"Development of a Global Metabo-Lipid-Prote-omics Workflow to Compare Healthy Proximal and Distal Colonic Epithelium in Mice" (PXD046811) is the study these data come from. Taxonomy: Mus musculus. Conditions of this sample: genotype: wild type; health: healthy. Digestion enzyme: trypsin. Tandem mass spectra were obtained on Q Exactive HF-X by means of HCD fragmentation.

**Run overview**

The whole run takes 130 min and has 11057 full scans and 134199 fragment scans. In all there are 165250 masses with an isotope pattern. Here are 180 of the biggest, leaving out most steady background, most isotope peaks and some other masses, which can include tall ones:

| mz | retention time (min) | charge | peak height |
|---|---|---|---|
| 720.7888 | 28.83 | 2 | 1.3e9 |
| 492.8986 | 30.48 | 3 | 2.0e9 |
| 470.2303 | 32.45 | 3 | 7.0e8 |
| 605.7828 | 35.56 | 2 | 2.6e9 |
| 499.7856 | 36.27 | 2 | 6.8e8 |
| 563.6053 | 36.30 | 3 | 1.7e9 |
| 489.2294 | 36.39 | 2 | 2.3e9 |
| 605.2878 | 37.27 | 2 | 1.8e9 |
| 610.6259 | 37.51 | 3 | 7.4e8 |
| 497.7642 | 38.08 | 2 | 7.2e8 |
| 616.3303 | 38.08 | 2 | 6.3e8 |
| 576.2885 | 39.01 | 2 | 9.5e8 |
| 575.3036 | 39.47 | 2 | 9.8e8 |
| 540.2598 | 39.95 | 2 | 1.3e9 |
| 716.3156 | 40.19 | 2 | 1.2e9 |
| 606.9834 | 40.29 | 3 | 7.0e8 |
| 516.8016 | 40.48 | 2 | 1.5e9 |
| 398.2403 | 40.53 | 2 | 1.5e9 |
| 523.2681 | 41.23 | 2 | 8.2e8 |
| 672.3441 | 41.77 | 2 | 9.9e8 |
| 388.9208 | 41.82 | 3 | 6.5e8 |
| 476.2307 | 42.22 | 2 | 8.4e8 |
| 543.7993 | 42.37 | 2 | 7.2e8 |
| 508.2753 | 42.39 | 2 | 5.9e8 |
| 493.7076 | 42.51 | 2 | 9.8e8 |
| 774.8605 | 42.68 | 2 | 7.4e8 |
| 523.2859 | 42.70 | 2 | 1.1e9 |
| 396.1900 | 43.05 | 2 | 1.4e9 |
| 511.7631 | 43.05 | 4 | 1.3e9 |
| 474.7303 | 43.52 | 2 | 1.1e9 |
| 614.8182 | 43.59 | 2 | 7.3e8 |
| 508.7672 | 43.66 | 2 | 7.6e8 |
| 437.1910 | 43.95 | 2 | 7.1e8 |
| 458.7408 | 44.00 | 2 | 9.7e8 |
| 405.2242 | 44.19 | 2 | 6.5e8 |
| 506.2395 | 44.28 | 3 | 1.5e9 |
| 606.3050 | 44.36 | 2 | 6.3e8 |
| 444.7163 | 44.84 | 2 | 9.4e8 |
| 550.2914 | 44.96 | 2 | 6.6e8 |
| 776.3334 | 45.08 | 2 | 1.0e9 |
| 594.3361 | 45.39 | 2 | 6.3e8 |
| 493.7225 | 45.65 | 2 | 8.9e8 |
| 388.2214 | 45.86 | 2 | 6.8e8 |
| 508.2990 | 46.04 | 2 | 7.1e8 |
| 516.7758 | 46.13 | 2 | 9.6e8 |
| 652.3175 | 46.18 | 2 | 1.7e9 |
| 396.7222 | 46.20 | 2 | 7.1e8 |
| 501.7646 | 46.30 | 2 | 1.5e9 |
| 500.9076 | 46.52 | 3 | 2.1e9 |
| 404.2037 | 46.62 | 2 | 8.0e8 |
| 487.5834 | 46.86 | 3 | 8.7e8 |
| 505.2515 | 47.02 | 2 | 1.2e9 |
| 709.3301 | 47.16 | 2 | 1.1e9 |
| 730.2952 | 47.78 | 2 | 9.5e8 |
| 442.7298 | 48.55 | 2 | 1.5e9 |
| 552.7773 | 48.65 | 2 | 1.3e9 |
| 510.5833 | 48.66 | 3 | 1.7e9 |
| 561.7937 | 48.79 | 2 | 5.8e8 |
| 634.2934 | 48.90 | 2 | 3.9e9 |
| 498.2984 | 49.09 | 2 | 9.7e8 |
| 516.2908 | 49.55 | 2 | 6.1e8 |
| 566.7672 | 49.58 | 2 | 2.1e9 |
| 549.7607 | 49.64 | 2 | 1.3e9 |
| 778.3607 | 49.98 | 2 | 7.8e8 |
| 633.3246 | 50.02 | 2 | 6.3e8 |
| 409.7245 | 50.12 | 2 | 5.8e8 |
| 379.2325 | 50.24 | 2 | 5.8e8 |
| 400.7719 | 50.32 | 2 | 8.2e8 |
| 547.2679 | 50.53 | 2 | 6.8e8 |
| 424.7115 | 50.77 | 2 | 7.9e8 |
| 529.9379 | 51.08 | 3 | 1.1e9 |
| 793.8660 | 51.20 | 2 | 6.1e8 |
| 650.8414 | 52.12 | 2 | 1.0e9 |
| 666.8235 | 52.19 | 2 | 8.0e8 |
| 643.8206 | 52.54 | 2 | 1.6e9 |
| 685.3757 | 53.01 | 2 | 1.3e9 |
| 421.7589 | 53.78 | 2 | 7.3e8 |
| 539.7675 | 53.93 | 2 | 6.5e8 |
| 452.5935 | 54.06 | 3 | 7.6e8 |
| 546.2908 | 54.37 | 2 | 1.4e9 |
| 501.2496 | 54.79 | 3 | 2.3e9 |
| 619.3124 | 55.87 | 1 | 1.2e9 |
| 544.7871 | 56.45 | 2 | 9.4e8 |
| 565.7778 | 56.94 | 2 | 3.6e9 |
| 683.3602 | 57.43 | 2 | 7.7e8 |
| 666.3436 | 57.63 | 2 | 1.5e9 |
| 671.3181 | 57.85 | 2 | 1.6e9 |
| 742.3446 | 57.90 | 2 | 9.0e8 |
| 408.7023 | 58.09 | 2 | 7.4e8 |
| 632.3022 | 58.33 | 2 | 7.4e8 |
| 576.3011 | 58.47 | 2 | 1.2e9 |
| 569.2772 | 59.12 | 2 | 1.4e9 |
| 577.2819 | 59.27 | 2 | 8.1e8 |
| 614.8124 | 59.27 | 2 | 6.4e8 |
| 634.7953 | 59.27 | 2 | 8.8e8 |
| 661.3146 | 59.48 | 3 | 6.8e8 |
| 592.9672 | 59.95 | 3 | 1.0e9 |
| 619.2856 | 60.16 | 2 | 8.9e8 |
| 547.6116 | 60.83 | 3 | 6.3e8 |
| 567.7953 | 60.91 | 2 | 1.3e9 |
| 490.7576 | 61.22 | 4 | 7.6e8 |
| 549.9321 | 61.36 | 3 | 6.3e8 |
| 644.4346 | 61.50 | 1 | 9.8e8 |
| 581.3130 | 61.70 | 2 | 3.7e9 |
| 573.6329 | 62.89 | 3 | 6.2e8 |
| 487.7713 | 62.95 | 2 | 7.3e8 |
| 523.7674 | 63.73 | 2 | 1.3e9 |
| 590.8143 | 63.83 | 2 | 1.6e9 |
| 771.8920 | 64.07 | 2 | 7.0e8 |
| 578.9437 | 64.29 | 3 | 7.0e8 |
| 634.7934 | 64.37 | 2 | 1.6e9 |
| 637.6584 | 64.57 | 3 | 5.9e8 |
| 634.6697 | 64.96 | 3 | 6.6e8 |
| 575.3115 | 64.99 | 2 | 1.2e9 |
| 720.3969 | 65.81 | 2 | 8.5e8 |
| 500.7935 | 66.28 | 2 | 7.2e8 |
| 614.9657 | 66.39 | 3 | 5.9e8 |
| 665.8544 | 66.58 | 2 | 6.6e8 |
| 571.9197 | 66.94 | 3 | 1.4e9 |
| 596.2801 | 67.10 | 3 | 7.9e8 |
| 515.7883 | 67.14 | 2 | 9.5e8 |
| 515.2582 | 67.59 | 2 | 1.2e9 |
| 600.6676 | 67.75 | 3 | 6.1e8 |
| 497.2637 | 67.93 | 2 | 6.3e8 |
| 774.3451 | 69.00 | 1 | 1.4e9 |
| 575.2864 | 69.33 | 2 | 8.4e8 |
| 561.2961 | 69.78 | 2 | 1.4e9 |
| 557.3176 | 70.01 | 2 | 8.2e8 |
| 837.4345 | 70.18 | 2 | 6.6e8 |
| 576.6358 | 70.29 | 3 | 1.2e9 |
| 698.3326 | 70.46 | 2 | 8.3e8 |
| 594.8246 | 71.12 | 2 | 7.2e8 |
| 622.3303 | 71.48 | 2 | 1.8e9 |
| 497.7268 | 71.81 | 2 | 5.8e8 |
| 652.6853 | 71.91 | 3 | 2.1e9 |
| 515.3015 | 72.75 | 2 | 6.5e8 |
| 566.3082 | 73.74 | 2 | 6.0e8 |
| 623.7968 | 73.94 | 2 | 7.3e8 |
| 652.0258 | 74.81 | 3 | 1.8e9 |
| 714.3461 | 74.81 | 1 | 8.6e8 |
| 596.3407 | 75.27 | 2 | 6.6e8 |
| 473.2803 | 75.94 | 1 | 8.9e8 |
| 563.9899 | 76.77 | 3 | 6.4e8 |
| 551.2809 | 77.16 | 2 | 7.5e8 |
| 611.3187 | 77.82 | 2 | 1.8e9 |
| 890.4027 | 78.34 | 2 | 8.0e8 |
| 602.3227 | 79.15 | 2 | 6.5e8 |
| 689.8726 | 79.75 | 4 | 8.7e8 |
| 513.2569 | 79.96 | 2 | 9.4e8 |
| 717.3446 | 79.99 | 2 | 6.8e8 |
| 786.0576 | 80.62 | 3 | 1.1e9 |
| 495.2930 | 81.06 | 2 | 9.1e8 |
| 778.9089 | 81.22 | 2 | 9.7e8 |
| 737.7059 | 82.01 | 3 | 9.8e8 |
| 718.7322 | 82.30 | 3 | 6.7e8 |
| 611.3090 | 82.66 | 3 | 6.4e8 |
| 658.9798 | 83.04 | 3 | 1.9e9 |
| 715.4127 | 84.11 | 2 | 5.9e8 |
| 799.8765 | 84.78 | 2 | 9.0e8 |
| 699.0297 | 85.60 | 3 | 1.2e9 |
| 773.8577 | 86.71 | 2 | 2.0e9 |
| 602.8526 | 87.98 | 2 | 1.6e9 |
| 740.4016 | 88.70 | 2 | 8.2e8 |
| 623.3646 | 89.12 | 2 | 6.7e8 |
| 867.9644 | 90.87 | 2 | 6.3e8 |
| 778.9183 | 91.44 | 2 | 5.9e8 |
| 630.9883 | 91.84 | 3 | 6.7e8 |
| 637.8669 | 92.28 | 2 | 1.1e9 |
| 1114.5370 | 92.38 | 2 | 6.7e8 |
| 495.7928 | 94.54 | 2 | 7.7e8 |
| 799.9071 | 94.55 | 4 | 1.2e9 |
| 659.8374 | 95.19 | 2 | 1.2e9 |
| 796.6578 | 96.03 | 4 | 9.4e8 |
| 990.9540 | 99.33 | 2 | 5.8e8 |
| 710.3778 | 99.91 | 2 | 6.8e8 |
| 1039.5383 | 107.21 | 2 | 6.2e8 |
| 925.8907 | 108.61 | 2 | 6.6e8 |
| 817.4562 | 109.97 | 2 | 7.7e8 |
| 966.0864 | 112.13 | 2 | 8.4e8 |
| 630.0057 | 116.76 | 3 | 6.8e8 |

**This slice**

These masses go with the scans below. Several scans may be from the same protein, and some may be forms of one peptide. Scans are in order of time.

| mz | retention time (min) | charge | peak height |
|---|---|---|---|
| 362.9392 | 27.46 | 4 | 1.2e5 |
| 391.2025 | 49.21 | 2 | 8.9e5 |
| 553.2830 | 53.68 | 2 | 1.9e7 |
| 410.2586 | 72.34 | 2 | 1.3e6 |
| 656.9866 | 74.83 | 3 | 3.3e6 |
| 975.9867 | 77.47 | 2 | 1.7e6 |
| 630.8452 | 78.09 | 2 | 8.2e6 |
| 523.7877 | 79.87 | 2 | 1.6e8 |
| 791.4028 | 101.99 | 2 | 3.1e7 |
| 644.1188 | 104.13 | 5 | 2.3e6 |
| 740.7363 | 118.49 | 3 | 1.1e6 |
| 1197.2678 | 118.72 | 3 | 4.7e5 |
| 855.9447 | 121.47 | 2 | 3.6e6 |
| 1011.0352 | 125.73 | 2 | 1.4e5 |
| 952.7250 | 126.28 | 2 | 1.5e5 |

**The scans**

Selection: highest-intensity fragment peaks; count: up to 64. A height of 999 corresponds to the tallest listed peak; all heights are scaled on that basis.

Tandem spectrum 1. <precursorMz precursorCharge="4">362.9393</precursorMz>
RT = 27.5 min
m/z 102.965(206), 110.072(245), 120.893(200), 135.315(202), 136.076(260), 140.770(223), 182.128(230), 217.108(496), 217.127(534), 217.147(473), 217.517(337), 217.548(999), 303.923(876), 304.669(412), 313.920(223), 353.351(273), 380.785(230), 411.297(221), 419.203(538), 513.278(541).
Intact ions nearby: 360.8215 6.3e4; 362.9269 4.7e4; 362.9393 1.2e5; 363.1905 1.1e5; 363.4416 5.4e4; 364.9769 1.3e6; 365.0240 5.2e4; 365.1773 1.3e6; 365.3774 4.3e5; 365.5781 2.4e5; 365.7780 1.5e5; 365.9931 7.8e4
Proposed peptide: LRQDVNDYNRR
Reliability: 0.90
Protein: E3 ubiquitin-protein ligase RNF170 (Rnf170, Q8CBG9)
Ions assigned:
513.278,b4
419.203,y6++
304.669,y4++
136.076,Imm-Y

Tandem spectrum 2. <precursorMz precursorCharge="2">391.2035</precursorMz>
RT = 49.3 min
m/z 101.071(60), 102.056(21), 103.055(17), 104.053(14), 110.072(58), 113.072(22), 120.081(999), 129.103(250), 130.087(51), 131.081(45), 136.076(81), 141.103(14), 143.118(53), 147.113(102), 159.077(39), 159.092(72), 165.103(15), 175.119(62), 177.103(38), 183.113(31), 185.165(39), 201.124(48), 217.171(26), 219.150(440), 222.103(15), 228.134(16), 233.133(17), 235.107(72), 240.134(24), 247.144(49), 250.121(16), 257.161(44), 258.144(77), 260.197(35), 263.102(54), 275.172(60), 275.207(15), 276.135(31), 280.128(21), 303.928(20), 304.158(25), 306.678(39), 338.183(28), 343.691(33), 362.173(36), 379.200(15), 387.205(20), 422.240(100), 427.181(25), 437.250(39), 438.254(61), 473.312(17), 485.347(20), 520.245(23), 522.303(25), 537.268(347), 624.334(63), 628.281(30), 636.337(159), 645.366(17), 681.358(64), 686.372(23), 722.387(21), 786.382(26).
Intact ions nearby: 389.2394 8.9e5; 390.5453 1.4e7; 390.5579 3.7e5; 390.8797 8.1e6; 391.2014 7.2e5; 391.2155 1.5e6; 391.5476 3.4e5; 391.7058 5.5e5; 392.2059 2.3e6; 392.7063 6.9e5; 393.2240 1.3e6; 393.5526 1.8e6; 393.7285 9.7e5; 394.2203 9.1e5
Proposed peptide: TGTMMLK
Reliability: 0.90
Protein: Dynein axonemal heavy chain 17 (Dnah17, Q69Z23)
Ions assigned:
129.103,y1-H2O
147.113,y1
130.087,y1-NH3
131.081,a2
159.077,b2
260.197,y2
104.053,Imm-M

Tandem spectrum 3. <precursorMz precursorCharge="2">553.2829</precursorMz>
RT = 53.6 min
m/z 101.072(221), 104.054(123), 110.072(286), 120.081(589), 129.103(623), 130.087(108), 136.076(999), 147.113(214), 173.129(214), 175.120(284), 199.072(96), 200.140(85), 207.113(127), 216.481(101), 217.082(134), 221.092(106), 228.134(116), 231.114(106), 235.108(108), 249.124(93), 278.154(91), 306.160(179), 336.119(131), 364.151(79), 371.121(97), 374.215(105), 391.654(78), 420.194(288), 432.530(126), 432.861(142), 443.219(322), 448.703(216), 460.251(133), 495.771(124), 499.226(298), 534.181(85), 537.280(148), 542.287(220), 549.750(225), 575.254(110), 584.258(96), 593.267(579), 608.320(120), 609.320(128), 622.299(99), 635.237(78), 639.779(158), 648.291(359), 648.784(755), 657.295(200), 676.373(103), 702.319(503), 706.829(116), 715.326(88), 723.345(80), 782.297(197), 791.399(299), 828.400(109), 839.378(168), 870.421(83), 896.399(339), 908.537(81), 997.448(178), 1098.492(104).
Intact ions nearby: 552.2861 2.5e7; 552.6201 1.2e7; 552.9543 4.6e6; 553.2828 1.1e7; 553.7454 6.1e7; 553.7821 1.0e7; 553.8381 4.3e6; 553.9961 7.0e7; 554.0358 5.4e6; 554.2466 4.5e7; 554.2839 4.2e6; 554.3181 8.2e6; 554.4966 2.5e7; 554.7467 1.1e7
Proposed peptide: DAKDAVDLMK
Reliability: 0.90
Protein: Serine hydrolase BPHL (Bphl, Q8R164)
Ions assigned:
129.103,y1-H2O
791.399,y7
147.113,y1
460.251,y8++
495.771,y9++
104.054,Imm-M
130.087,y1-NH3
374.215,y3-NH3
676.373,y6
278.154,y2
715.326,b7
Likely interfering peptide: YGDSEFTVQSTTGHC(+57.02)VHMR/4 at m/z 553.75, with y1 175.120, b2 221.092, y2 306.160, b3 336.119, y3 443.219, y4 542.287, y5 702.319, y6 839.378, y7 896.399, y8 997.448, y9 1098.492

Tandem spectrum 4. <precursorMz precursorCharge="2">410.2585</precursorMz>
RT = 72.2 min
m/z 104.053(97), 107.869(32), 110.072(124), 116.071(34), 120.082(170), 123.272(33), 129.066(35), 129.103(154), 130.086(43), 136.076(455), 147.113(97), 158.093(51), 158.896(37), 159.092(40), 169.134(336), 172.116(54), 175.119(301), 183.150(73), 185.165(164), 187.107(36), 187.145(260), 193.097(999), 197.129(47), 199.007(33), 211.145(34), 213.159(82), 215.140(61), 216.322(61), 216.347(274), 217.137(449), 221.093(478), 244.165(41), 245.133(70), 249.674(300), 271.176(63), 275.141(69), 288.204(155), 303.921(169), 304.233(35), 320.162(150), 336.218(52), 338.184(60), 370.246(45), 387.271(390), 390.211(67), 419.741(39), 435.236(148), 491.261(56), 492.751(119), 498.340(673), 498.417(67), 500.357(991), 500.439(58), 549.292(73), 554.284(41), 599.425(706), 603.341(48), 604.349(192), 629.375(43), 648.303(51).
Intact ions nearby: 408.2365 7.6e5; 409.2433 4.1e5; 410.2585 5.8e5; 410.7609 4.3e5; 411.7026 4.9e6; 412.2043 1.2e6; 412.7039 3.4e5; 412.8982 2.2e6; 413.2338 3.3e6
Proposed peptide: GYVLVLR
Reliability: 0.99
Protein: Diamine oxidase [copper-containing] (Aoc1, Q8JZQ5)
Ions assigned:
193.097,a2
500.357,y4
599.425,y5
221.093,b2
136.076,Imm-Y
387.271,y3
175.119,y1
185.165,internal VL-CO
288.204,y2
320.162,b3
213.159,internal VL
271.176,y2-NH3
158.093,y1-NH3
370.246,y3-NH3

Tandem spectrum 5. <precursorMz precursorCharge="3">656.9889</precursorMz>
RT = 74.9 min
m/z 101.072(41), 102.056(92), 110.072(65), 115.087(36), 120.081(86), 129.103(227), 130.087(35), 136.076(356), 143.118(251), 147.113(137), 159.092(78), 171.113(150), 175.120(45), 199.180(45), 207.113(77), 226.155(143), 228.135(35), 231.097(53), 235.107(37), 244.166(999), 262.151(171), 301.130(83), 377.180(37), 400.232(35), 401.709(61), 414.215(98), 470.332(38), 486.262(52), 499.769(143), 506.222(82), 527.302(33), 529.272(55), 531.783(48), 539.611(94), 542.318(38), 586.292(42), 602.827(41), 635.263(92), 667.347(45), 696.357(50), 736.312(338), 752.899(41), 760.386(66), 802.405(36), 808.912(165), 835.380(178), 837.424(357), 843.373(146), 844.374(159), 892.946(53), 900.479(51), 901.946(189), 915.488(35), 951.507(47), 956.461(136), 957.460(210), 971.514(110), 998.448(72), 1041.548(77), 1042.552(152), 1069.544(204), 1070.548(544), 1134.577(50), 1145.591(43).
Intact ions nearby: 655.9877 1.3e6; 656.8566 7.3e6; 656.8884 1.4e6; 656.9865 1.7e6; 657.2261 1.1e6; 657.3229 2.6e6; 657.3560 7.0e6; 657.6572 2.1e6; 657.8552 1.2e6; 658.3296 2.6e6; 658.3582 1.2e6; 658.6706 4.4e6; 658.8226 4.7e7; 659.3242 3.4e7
Proposed peptide: KMVIWGANAYVTEEDSR
Reliability: 0.99
Protein: Serine hydrolase BPHL (Bphl, Q8R164)
Ions assigned:
136.076,Imm-Y
736.312,y6
835.380,y7
262.151,y2
971.514,b9
635.263,y5
102.056,Imm-E
506.222,y4
159.092,Imm-W
998.448,y8
486.262,b9++
900.479,b8
1134.577,b10
175.120,y1
377.180,y3

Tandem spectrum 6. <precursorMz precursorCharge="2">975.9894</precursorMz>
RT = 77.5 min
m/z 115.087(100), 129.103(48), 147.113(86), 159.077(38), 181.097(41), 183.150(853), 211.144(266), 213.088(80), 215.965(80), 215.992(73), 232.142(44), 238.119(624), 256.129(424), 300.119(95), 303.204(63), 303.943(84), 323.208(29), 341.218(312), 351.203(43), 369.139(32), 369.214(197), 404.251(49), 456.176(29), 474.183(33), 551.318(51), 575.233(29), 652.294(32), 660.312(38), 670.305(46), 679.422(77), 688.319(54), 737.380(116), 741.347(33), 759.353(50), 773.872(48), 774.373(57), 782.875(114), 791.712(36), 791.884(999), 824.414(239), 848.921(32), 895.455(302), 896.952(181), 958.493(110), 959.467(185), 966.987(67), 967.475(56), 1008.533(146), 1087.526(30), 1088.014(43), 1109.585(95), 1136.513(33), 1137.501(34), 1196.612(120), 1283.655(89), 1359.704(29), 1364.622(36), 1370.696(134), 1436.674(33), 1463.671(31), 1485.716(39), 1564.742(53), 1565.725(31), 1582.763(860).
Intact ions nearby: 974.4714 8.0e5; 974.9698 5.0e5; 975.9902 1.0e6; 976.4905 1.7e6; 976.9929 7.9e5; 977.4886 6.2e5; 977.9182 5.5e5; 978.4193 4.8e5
Proposed peptide: GTPIPDSSSTLASGEFTGVK
Reliability: 0.99
Protein: Epidermal growth factor receptor substrate 15-like 1 (Eps15l1, Q60902)
Ions assigned:
791.884,y16++
1582.763,y16
183.150,internal PI-CO
238.119,b3-H2O
256.129,b3
341.218,a4
895.455,y9
211.144,internal PI
824.414,y8
369.214,b4
896.952,y18++
1008.533,y10
1370.696,y14
1196.612,y12
737.380,y7
782.875,y16-H2O++
300.119,internal PDS
1109.585,y11
1283.655,y13
147.113,y1
213.088,internal PD
966.987,prec-H2O++
303.204,y3
967.475,prec-NH3++
1564.742,y16-H2O
551.318,y5
404.251,y4
129.103,y1-H2O
351.203,b4-H2O
1485.716,y15
159.077,b2
474.183,internal PDSSS
1565.725,y16-NH3
575.233,internal PDSSST

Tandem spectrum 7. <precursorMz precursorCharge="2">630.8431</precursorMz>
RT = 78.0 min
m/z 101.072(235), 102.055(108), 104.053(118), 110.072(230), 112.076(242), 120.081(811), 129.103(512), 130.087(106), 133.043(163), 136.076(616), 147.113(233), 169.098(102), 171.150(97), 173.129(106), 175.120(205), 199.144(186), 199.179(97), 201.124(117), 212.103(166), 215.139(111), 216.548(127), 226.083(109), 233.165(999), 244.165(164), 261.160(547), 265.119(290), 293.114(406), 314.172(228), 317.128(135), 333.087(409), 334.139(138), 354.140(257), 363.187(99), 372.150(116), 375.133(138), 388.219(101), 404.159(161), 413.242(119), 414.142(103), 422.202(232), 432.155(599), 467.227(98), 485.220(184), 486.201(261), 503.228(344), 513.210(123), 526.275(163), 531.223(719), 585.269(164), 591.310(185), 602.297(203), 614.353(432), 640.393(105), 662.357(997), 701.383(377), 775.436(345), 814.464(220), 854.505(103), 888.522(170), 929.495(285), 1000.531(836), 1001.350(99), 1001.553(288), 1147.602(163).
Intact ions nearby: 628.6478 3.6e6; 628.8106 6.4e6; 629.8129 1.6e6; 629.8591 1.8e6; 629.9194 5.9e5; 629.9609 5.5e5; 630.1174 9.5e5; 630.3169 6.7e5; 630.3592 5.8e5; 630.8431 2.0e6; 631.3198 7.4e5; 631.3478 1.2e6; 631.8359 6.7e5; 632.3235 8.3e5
Proposed peptide: IFADLSPQEIK
Reliability: 0.90
Protein: Diamine oxidase [copper-containing] (Aoc1, Q8JZQ5)
Ions assigned:
233.165,a2
1000.531,y9
120.081,Imm-F
261.160,b2
129.103,y1-H2O
614.353,y5
701.383,y6
929.495,y8
101.072,Imm-Q
147.113,y1
814.464,y7
1147.602,y10
334.139,internal FAD
102.055,Imm-E
130.087,y1-NH3

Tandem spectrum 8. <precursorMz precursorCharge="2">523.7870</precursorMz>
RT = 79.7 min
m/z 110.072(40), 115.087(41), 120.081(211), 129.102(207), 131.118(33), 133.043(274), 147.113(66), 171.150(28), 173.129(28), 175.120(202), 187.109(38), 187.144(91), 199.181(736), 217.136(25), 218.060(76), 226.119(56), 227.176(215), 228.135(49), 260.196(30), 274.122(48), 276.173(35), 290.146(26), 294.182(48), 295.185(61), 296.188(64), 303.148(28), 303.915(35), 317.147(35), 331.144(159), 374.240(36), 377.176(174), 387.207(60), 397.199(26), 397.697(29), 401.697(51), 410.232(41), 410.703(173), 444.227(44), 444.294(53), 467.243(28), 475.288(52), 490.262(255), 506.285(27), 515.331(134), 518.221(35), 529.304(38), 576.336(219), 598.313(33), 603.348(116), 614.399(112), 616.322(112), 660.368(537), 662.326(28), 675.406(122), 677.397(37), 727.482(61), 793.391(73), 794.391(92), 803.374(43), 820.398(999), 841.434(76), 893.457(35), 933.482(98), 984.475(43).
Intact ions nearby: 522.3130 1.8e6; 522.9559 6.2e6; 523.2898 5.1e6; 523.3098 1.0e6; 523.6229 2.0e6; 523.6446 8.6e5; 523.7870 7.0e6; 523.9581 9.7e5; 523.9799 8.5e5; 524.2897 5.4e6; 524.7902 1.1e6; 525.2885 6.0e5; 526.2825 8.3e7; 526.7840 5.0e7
Proposed peptide: LLC(+57.02)GLLSDR
Reliability: 0.99
Protein: Macrophage migration inhibitory factor (Mif, P34884)
Ions assigned:
820.398,y7
199.181,a2
660.368,y6
133.043,Imm-C(cam)
490.262,y4
227.176,b2
175.120,y1
377.176,y3
410.703,y7++
331.144,internal LC(+57.02)G
603.348,y5
933.482,y8
218.060,internal C(+57.02)G
387.207,b3
401.697,y7-H2O++
274.122,internal LC(+57.02)
444.227,b4
803.374,y7-NH3
467.243,y8++
290.146,y2
Likely interfering peptide: FKGPFTDVVTTNLK/3 at m/z 522.96, with y1 147.113, y2 260.196, b2 276.173, y3 374.240, y4 475.288, y5 576.336, y6 675.406, b7 793.391

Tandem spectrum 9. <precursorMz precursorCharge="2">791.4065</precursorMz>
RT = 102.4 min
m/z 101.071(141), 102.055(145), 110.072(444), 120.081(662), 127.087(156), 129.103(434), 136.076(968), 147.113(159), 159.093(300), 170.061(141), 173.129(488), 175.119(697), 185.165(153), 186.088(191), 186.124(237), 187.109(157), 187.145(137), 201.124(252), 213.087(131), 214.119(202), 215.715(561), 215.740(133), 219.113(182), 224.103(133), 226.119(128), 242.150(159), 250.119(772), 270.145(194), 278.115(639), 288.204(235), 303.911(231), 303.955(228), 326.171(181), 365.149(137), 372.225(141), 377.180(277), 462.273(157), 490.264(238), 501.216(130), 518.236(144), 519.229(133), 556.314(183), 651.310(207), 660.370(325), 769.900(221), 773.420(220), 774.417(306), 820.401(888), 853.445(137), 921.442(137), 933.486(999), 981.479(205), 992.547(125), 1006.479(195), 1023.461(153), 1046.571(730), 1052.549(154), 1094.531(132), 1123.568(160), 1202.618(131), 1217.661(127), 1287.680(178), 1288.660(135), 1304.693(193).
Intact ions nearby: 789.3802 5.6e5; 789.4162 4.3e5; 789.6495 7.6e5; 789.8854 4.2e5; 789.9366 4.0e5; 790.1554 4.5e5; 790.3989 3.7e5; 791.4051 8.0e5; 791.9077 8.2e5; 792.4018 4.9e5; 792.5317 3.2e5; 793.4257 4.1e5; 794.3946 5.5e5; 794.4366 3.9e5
Against scan 8, this peptide measures about 535.24 Da heavier. Recurring here: scan 8's y1, y3, y4, y6, y7 and y8.
Proposed peptide: NYSK(+43.01)LLC(+57.02)GLLSDR
Reliability: 0.90
Protein: Macrophage migration inhibitory factor (Mif, P34884)
Ions assigned:
933.486,y8
136.076,Imm-Y
820.401,y7
250.119,a2
1046.571,y9
175.119,y1
278.115,b2
173.129,internal LS-CO
660.370,y6
377.180,y3
201.124,internal LS
490.264,y4
1304.693,y11
1287.680,y11-NH3
518.236,b4-H2O
372.225,internal SK(+43.01)L
365.149,b3
1217.661,y10

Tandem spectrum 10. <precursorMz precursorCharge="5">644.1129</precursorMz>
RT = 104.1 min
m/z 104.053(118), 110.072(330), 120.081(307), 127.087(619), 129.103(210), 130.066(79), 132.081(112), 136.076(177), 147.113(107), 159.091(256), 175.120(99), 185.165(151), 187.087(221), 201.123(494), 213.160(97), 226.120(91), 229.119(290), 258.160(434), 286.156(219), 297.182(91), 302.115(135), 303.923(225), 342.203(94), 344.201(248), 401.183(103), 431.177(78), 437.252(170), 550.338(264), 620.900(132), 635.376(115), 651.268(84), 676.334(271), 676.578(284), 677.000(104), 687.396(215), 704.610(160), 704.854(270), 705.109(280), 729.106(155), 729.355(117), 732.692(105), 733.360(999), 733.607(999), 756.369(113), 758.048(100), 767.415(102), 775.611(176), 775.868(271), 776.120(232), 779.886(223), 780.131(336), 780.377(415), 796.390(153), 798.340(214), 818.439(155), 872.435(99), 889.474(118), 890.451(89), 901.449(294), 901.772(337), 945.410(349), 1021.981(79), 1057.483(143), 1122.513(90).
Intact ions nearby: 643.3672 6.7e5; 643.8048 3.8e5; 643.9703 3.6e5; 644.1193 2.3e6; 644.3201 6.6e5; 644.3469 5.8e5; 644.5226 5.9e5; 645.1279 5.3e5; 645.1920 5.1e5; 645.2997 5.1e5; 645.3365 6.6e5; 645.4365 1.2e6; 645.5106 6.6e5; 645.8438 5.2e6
Proposed peptide: VWDLSDIDKDGHLDRDEFAVAMHLVYR as its M+1 isotope
Reliability: 0.20
Runners-up: VWDLSDIDKDGHLDR(+0.98)DEFAVAMHLVYR 0.05
Either deamidation, or the instrument picked a heavier isotope.
Protein: Epidermal growth factor receptor substrate 15-like 1 (Eps15l1, Q60902), if the peptide is right
Ions assigned for the leading candidate:
258.160,a2
110.072,Imm-H
120.081,Imm-F
901.449,y23+++
550.338,y4
159.091,Imm-W
344.201,y5++
286.156,b2
687.396,y5
136.076,Imm-Y
437.252,y3
818.439,y6
796.390,y20+++
889.474,y7
104.053,Imm-M
677.000,y17+++
401.183,b3
758.048,y19+++
175.120,y1
872.435,y22+++
431.177,internal DLSD

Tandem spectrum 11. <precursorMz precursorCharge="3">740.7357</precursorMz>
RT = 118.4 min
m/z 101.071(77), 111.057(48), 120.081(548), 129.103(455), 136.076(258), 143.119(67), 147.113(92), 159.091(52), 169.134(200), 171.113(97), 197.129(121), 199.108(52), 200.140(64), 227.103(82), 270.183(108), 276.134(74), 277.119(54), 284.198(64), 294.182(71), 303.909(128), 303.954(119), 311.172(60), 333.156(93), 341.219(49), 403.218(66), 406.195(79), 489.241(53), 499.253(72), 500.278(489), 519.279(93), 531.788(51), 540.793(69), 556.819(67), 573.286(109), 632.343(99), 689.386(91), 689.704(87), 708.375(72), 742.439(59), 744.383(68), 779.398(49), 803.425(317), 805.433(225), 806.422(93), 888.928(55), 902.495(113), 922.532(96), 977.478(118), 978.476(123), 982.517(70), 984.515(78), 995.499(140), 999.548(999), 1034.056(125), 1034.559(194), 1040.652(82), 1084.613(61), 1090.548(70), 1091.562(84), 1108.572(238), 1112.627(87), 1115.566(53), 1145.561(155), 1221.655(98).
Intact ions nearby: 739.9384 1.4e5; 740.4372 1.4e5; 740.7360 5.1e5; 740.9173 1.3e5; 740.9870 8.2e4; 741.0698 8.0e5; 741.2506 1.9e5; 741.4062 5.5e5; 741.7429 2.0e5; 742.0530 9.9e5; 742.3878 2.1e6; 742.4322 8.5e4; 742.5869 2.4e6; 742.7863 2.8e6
Proposed peptide: AKFDGIFESLLPVNGLLSGDK
Reliability: 0.99
Protein: Epidermal growth factor receptor substrate 15-like 1 (Eps15l1, Q60902)
Ions assigned:
999.548,y10
120.081,Imm-F
500.278,y10++
129.103,y1-H2O
803.425,y8
1108.572,b10
169.134,internal PV-CO
978.476,b9-H2O 13C
197.129,internal PV
977.478,b9-H2O
902.495,y9
632.343,b6
1221.655,b11
171.113,internal GI
519.279,y5
147.113,y1
689.386,y7
1112.627,y11
406.195,y4
982.517,y10-NH3
1090.548,b10-H2O
143.119,internal GI-CO
556.819,y11++
284.198,internal GLL
200.140,b2
311.172,internal PVN
277.119,internal FE
489.241,b9-H2O++

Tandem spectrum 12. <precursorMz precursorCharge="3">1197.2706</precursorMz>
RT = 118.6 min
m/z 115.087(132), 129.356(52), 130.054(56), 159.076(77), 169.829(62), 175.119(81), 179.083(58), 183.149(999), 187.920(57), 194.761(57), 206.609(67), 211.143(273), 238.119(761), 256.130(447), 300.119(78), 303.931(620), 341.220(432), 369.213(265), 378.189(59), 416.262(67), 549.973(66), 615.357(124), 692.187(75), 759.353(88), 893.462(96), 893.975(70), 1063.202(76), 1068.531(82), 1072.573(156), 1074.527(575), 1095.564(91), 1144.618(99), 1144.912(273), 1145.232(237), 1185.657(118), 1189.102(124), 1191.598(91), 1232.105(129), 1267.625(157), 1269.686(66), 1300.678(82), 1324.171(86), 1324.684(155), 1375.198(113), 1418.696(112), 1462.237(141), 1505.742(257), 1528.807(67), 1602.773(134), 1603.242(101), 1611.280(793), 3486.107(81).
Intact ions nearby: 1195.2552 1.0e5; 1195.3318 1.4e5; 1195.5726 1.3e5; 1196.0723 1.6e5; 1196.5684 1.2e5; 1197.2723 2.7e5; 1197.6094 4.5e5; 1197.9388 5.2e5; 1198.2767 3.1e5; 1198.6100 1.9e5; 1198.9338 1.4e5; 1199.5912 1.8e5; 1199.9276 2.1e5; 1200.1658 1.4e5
Relative to scan 6, this peptide measures about 1638.83 Da heavier. Shared peaks include scan 6's b2, b3 and b4. Moved by the same mass, divided by the ion's charge: scan 6's y16++ to 1611.280 (y30++ here).
Proposed peptide: GTPIPDSSSTLASGEFTGVKELDDISQEIAQLQR
Reliability: 0.90
Protein: Epidermal growth factor receptor substrate 15-like 1 (Eps15l1, Q60902)
Ions assigned:
1611.280,y30++
238.119,b3-H2O
256.130,b3
341.220,a4
369.213,b4
1267.625,y23++
1072.573,y9
1324.684,y24++ 13C
1602.773,y30-NH3++
1232.105,y22++
615.357,y5
1185.657,y10
893.462,y15++
1095.564,y19++
1191.598,prec-NH3+++
1324.171,y24++
1300.678,y11
175.119,y1
300.119,internal PDS
159.076,b2
1528.807,y13
416.262,y3

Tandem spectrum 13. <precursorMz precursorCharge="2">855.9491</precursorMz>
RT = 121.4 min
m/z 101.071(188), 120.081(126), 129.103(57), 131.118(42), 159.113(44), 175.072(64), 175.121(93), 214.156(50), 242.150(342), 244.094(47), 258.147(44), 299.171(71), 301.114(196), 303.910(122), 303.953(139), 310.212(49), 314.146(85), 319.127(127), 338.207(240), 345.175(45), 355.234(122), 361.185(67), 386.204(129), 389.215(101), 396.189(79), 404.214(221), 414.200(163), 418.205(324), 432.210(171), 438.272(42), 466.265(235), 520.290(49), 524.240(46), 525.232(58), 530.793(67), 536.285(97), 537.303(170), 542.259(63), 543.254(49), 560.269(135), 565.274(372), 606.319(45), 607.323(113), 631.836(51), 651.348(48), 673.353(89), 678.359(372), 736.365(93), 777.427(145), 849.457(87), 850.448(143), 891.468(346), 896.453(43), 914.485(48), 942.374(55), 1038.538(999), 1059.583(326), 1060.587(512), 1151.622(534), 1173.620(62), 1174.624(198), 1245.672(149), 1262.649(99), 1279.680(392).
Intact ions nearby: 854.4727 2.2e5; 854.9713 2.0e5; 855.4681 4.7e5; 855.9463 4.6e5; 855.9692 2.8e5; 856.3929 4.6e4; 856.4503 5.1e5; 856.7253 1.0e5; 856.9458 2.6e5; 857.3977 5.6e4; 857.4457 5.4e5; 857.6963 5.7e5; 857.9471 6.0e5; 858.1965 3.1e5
Proposed peptide: SSSGLQIFNVLFGGER
Reliability: 0.99
Protein: Diamine oxidase [copper-containing] (Aoc1, Q8JZQ5)
Ions assigned:
1038.538,y9
1151.622,y10
1279.680,y11
565.274,y5
678.359,y6
891.468,y8
242.150,internal LQ
418.205,y4
404.214,a5
301.114,b4-H2O
101.071,Imm-Q
432.210,b5
414.200,b5-H2O
777.427,y7
560.269,b6
386.204,internal SGLQ
319.127,b4
120.081,Imm-F
355.234,internal LQI
1262.649,y11-NH3
175.121,y1
673.353,b7
299.171,internal GLQ
361.185,y3
175.072,b2
542.259,b6-H2O
631.836,y11-NH3++
214.156,internal LQ-CO
244.094,b3-H2O
345.175,internal SSGL
258.147,internal SGL

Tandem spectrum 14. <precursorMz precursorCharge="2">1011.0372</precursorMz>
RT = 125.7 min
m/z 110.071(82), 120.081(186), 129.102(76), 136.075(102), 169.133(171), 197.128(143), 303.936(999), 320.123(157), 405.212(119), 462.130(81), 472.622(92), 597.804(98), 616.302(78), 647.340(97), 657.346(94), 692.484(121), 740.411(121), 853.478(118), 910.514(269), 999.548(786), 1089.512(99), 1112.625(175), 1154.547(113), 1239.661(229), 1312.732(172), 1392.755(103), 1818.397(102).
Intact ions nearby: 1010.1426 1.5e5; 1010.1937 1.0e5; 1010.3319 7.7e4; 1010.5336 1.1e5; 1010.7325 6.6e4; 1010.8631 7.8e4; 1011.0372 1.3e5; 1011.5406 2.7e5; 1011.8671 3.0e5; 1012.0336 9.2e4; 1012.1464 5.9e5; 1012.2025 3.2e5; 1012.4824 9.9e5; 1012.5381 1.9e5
Proposed peptide: FDGIFESLLPVNGLLSGDK
Reliability: 0.60
Protein: Epidermal growth factor receptor substrate 15-like 1 (Eps15l1, Q60902), if the peptide is right
Ions assigned:
999.548,y10
120.081,Imm-F
1112.625,y11
1312.732,y13
320.123,b3
129.102,y1-H2O

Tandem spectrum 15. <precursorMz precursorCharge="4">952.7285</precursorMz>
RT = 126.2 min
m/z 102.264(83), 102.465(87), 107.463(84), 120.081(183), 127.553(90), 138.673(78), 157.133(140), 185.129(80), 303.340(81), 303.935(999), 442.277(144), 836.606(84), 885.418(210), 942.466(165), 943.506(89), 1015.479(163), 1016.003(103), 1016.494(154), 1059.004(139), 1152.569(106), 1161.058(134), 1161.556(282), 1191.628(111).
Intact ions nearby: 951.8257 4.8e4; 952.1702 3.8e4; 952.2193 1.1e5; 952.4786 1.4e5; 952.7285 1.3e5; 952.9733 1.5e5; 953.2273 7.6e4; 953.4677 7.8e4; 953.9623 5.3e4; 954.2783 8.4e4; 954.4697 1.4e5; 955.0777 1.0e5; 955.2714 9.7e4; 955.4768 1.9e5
Proposed peptide: AITPLHQFFLDTTGFSFLGC(+57.02)DDRFLTFTDVAPR as its M+2 isotope
Reliability: 0.60
Protein: Diamine oxidase [copper-containing] (Aoc1, Q8JZQ5), if the peptide is right
Ions assigned:
1161.556,y20++ 13C
885.418,y15++
120.081,Imm-F
442.277,y4
157.133,a2
1059.004,y18++
1161.058,y20++
185.129,b2

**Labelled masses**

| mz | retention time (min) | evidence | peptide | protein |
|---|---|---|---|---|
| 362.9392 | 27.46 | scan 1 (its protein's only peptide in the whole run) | LRQDVNDYNRR | Rnf170 (rests on one peptide) |
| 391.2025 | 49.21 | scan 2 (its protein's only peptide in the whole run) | TGTMMLK | Dnah17 (rests on one peptide) |
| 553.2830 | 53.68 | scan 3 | DAKDAVDLMK | Bphl |
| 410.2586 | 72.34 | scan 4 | GYVLVLR | Aoc1 |
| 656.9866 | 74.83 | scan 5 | KMVIWGANAYVTEEDSR | Bphl |
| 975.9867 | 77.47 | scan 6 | GTPIPDSSSTLASGEFTGVK | Eps15l1 |
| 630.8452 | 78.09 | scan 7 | IFADLSPQEIK | Aoc1 |
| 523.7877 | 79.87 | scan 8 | LLC(+57.02)GLLSDR | Mif |
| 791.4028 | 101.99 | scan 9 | NYSK(+43.01)LLC(+57.02)GLLSDR | Mif |
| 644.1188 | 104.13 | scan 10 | VWDLSDIDKDGHLDRDEFAVAMHLVYR as its M+1 isotope (only a guess) | Eps15l1, if the peptide is right |
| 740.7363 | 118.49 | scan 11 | AKFDGIFESLLPVNGLLSGDK | Eps15l1 |
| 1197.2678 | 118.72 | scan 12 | GTPIPDSSSTLASGEFTGVKELDDISQEIAQLQR | Eps15l1 |
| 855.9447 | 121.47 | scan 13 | SSSGLQIFNVLFGGER | Aoc1 |
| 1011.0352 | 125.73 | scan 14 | FDGIFESLLPVNGLLSGDK (uncertain) | Eps15l1, if the peptide is right |
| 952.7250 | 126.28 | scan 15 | AITPLHQFFLDTTGFSFLGC(+57.02)DDRFLTFTDVAPR as its M+2 isotope (uncertain) | Aoc1, if the peptide is right |

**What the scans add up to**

- Scans 3 and 5: 2 peptides of Serine hydrolase BPHL (Bphl, Q8R164). These scans cover residues 117-126 and 158-174 of its 291 residues.
- Scans 4, 7 and 13: 3 peptides of Diamine oxidase [copper-containing] (Aoc1, Q8JZQ5). These scans cover residues 32-42, 330-345 and 447-453 of its 751 residues. Scan 15 may belong here too.
- Scans 6, 11 and 12: 3 peptides of Epidermal growth factor receptor substrate 15-like 1 (Eps15l1, Q60902). These scans cover residues 129-149 and 363-396 of its 907 residues. Scans 10 and 14 may belong here too.
- Scans 8 and 9: 2 peptides of Macrophage migration inhibitory factor (Mif, P34884). These scans cover residues 75-87 of its 115 residues.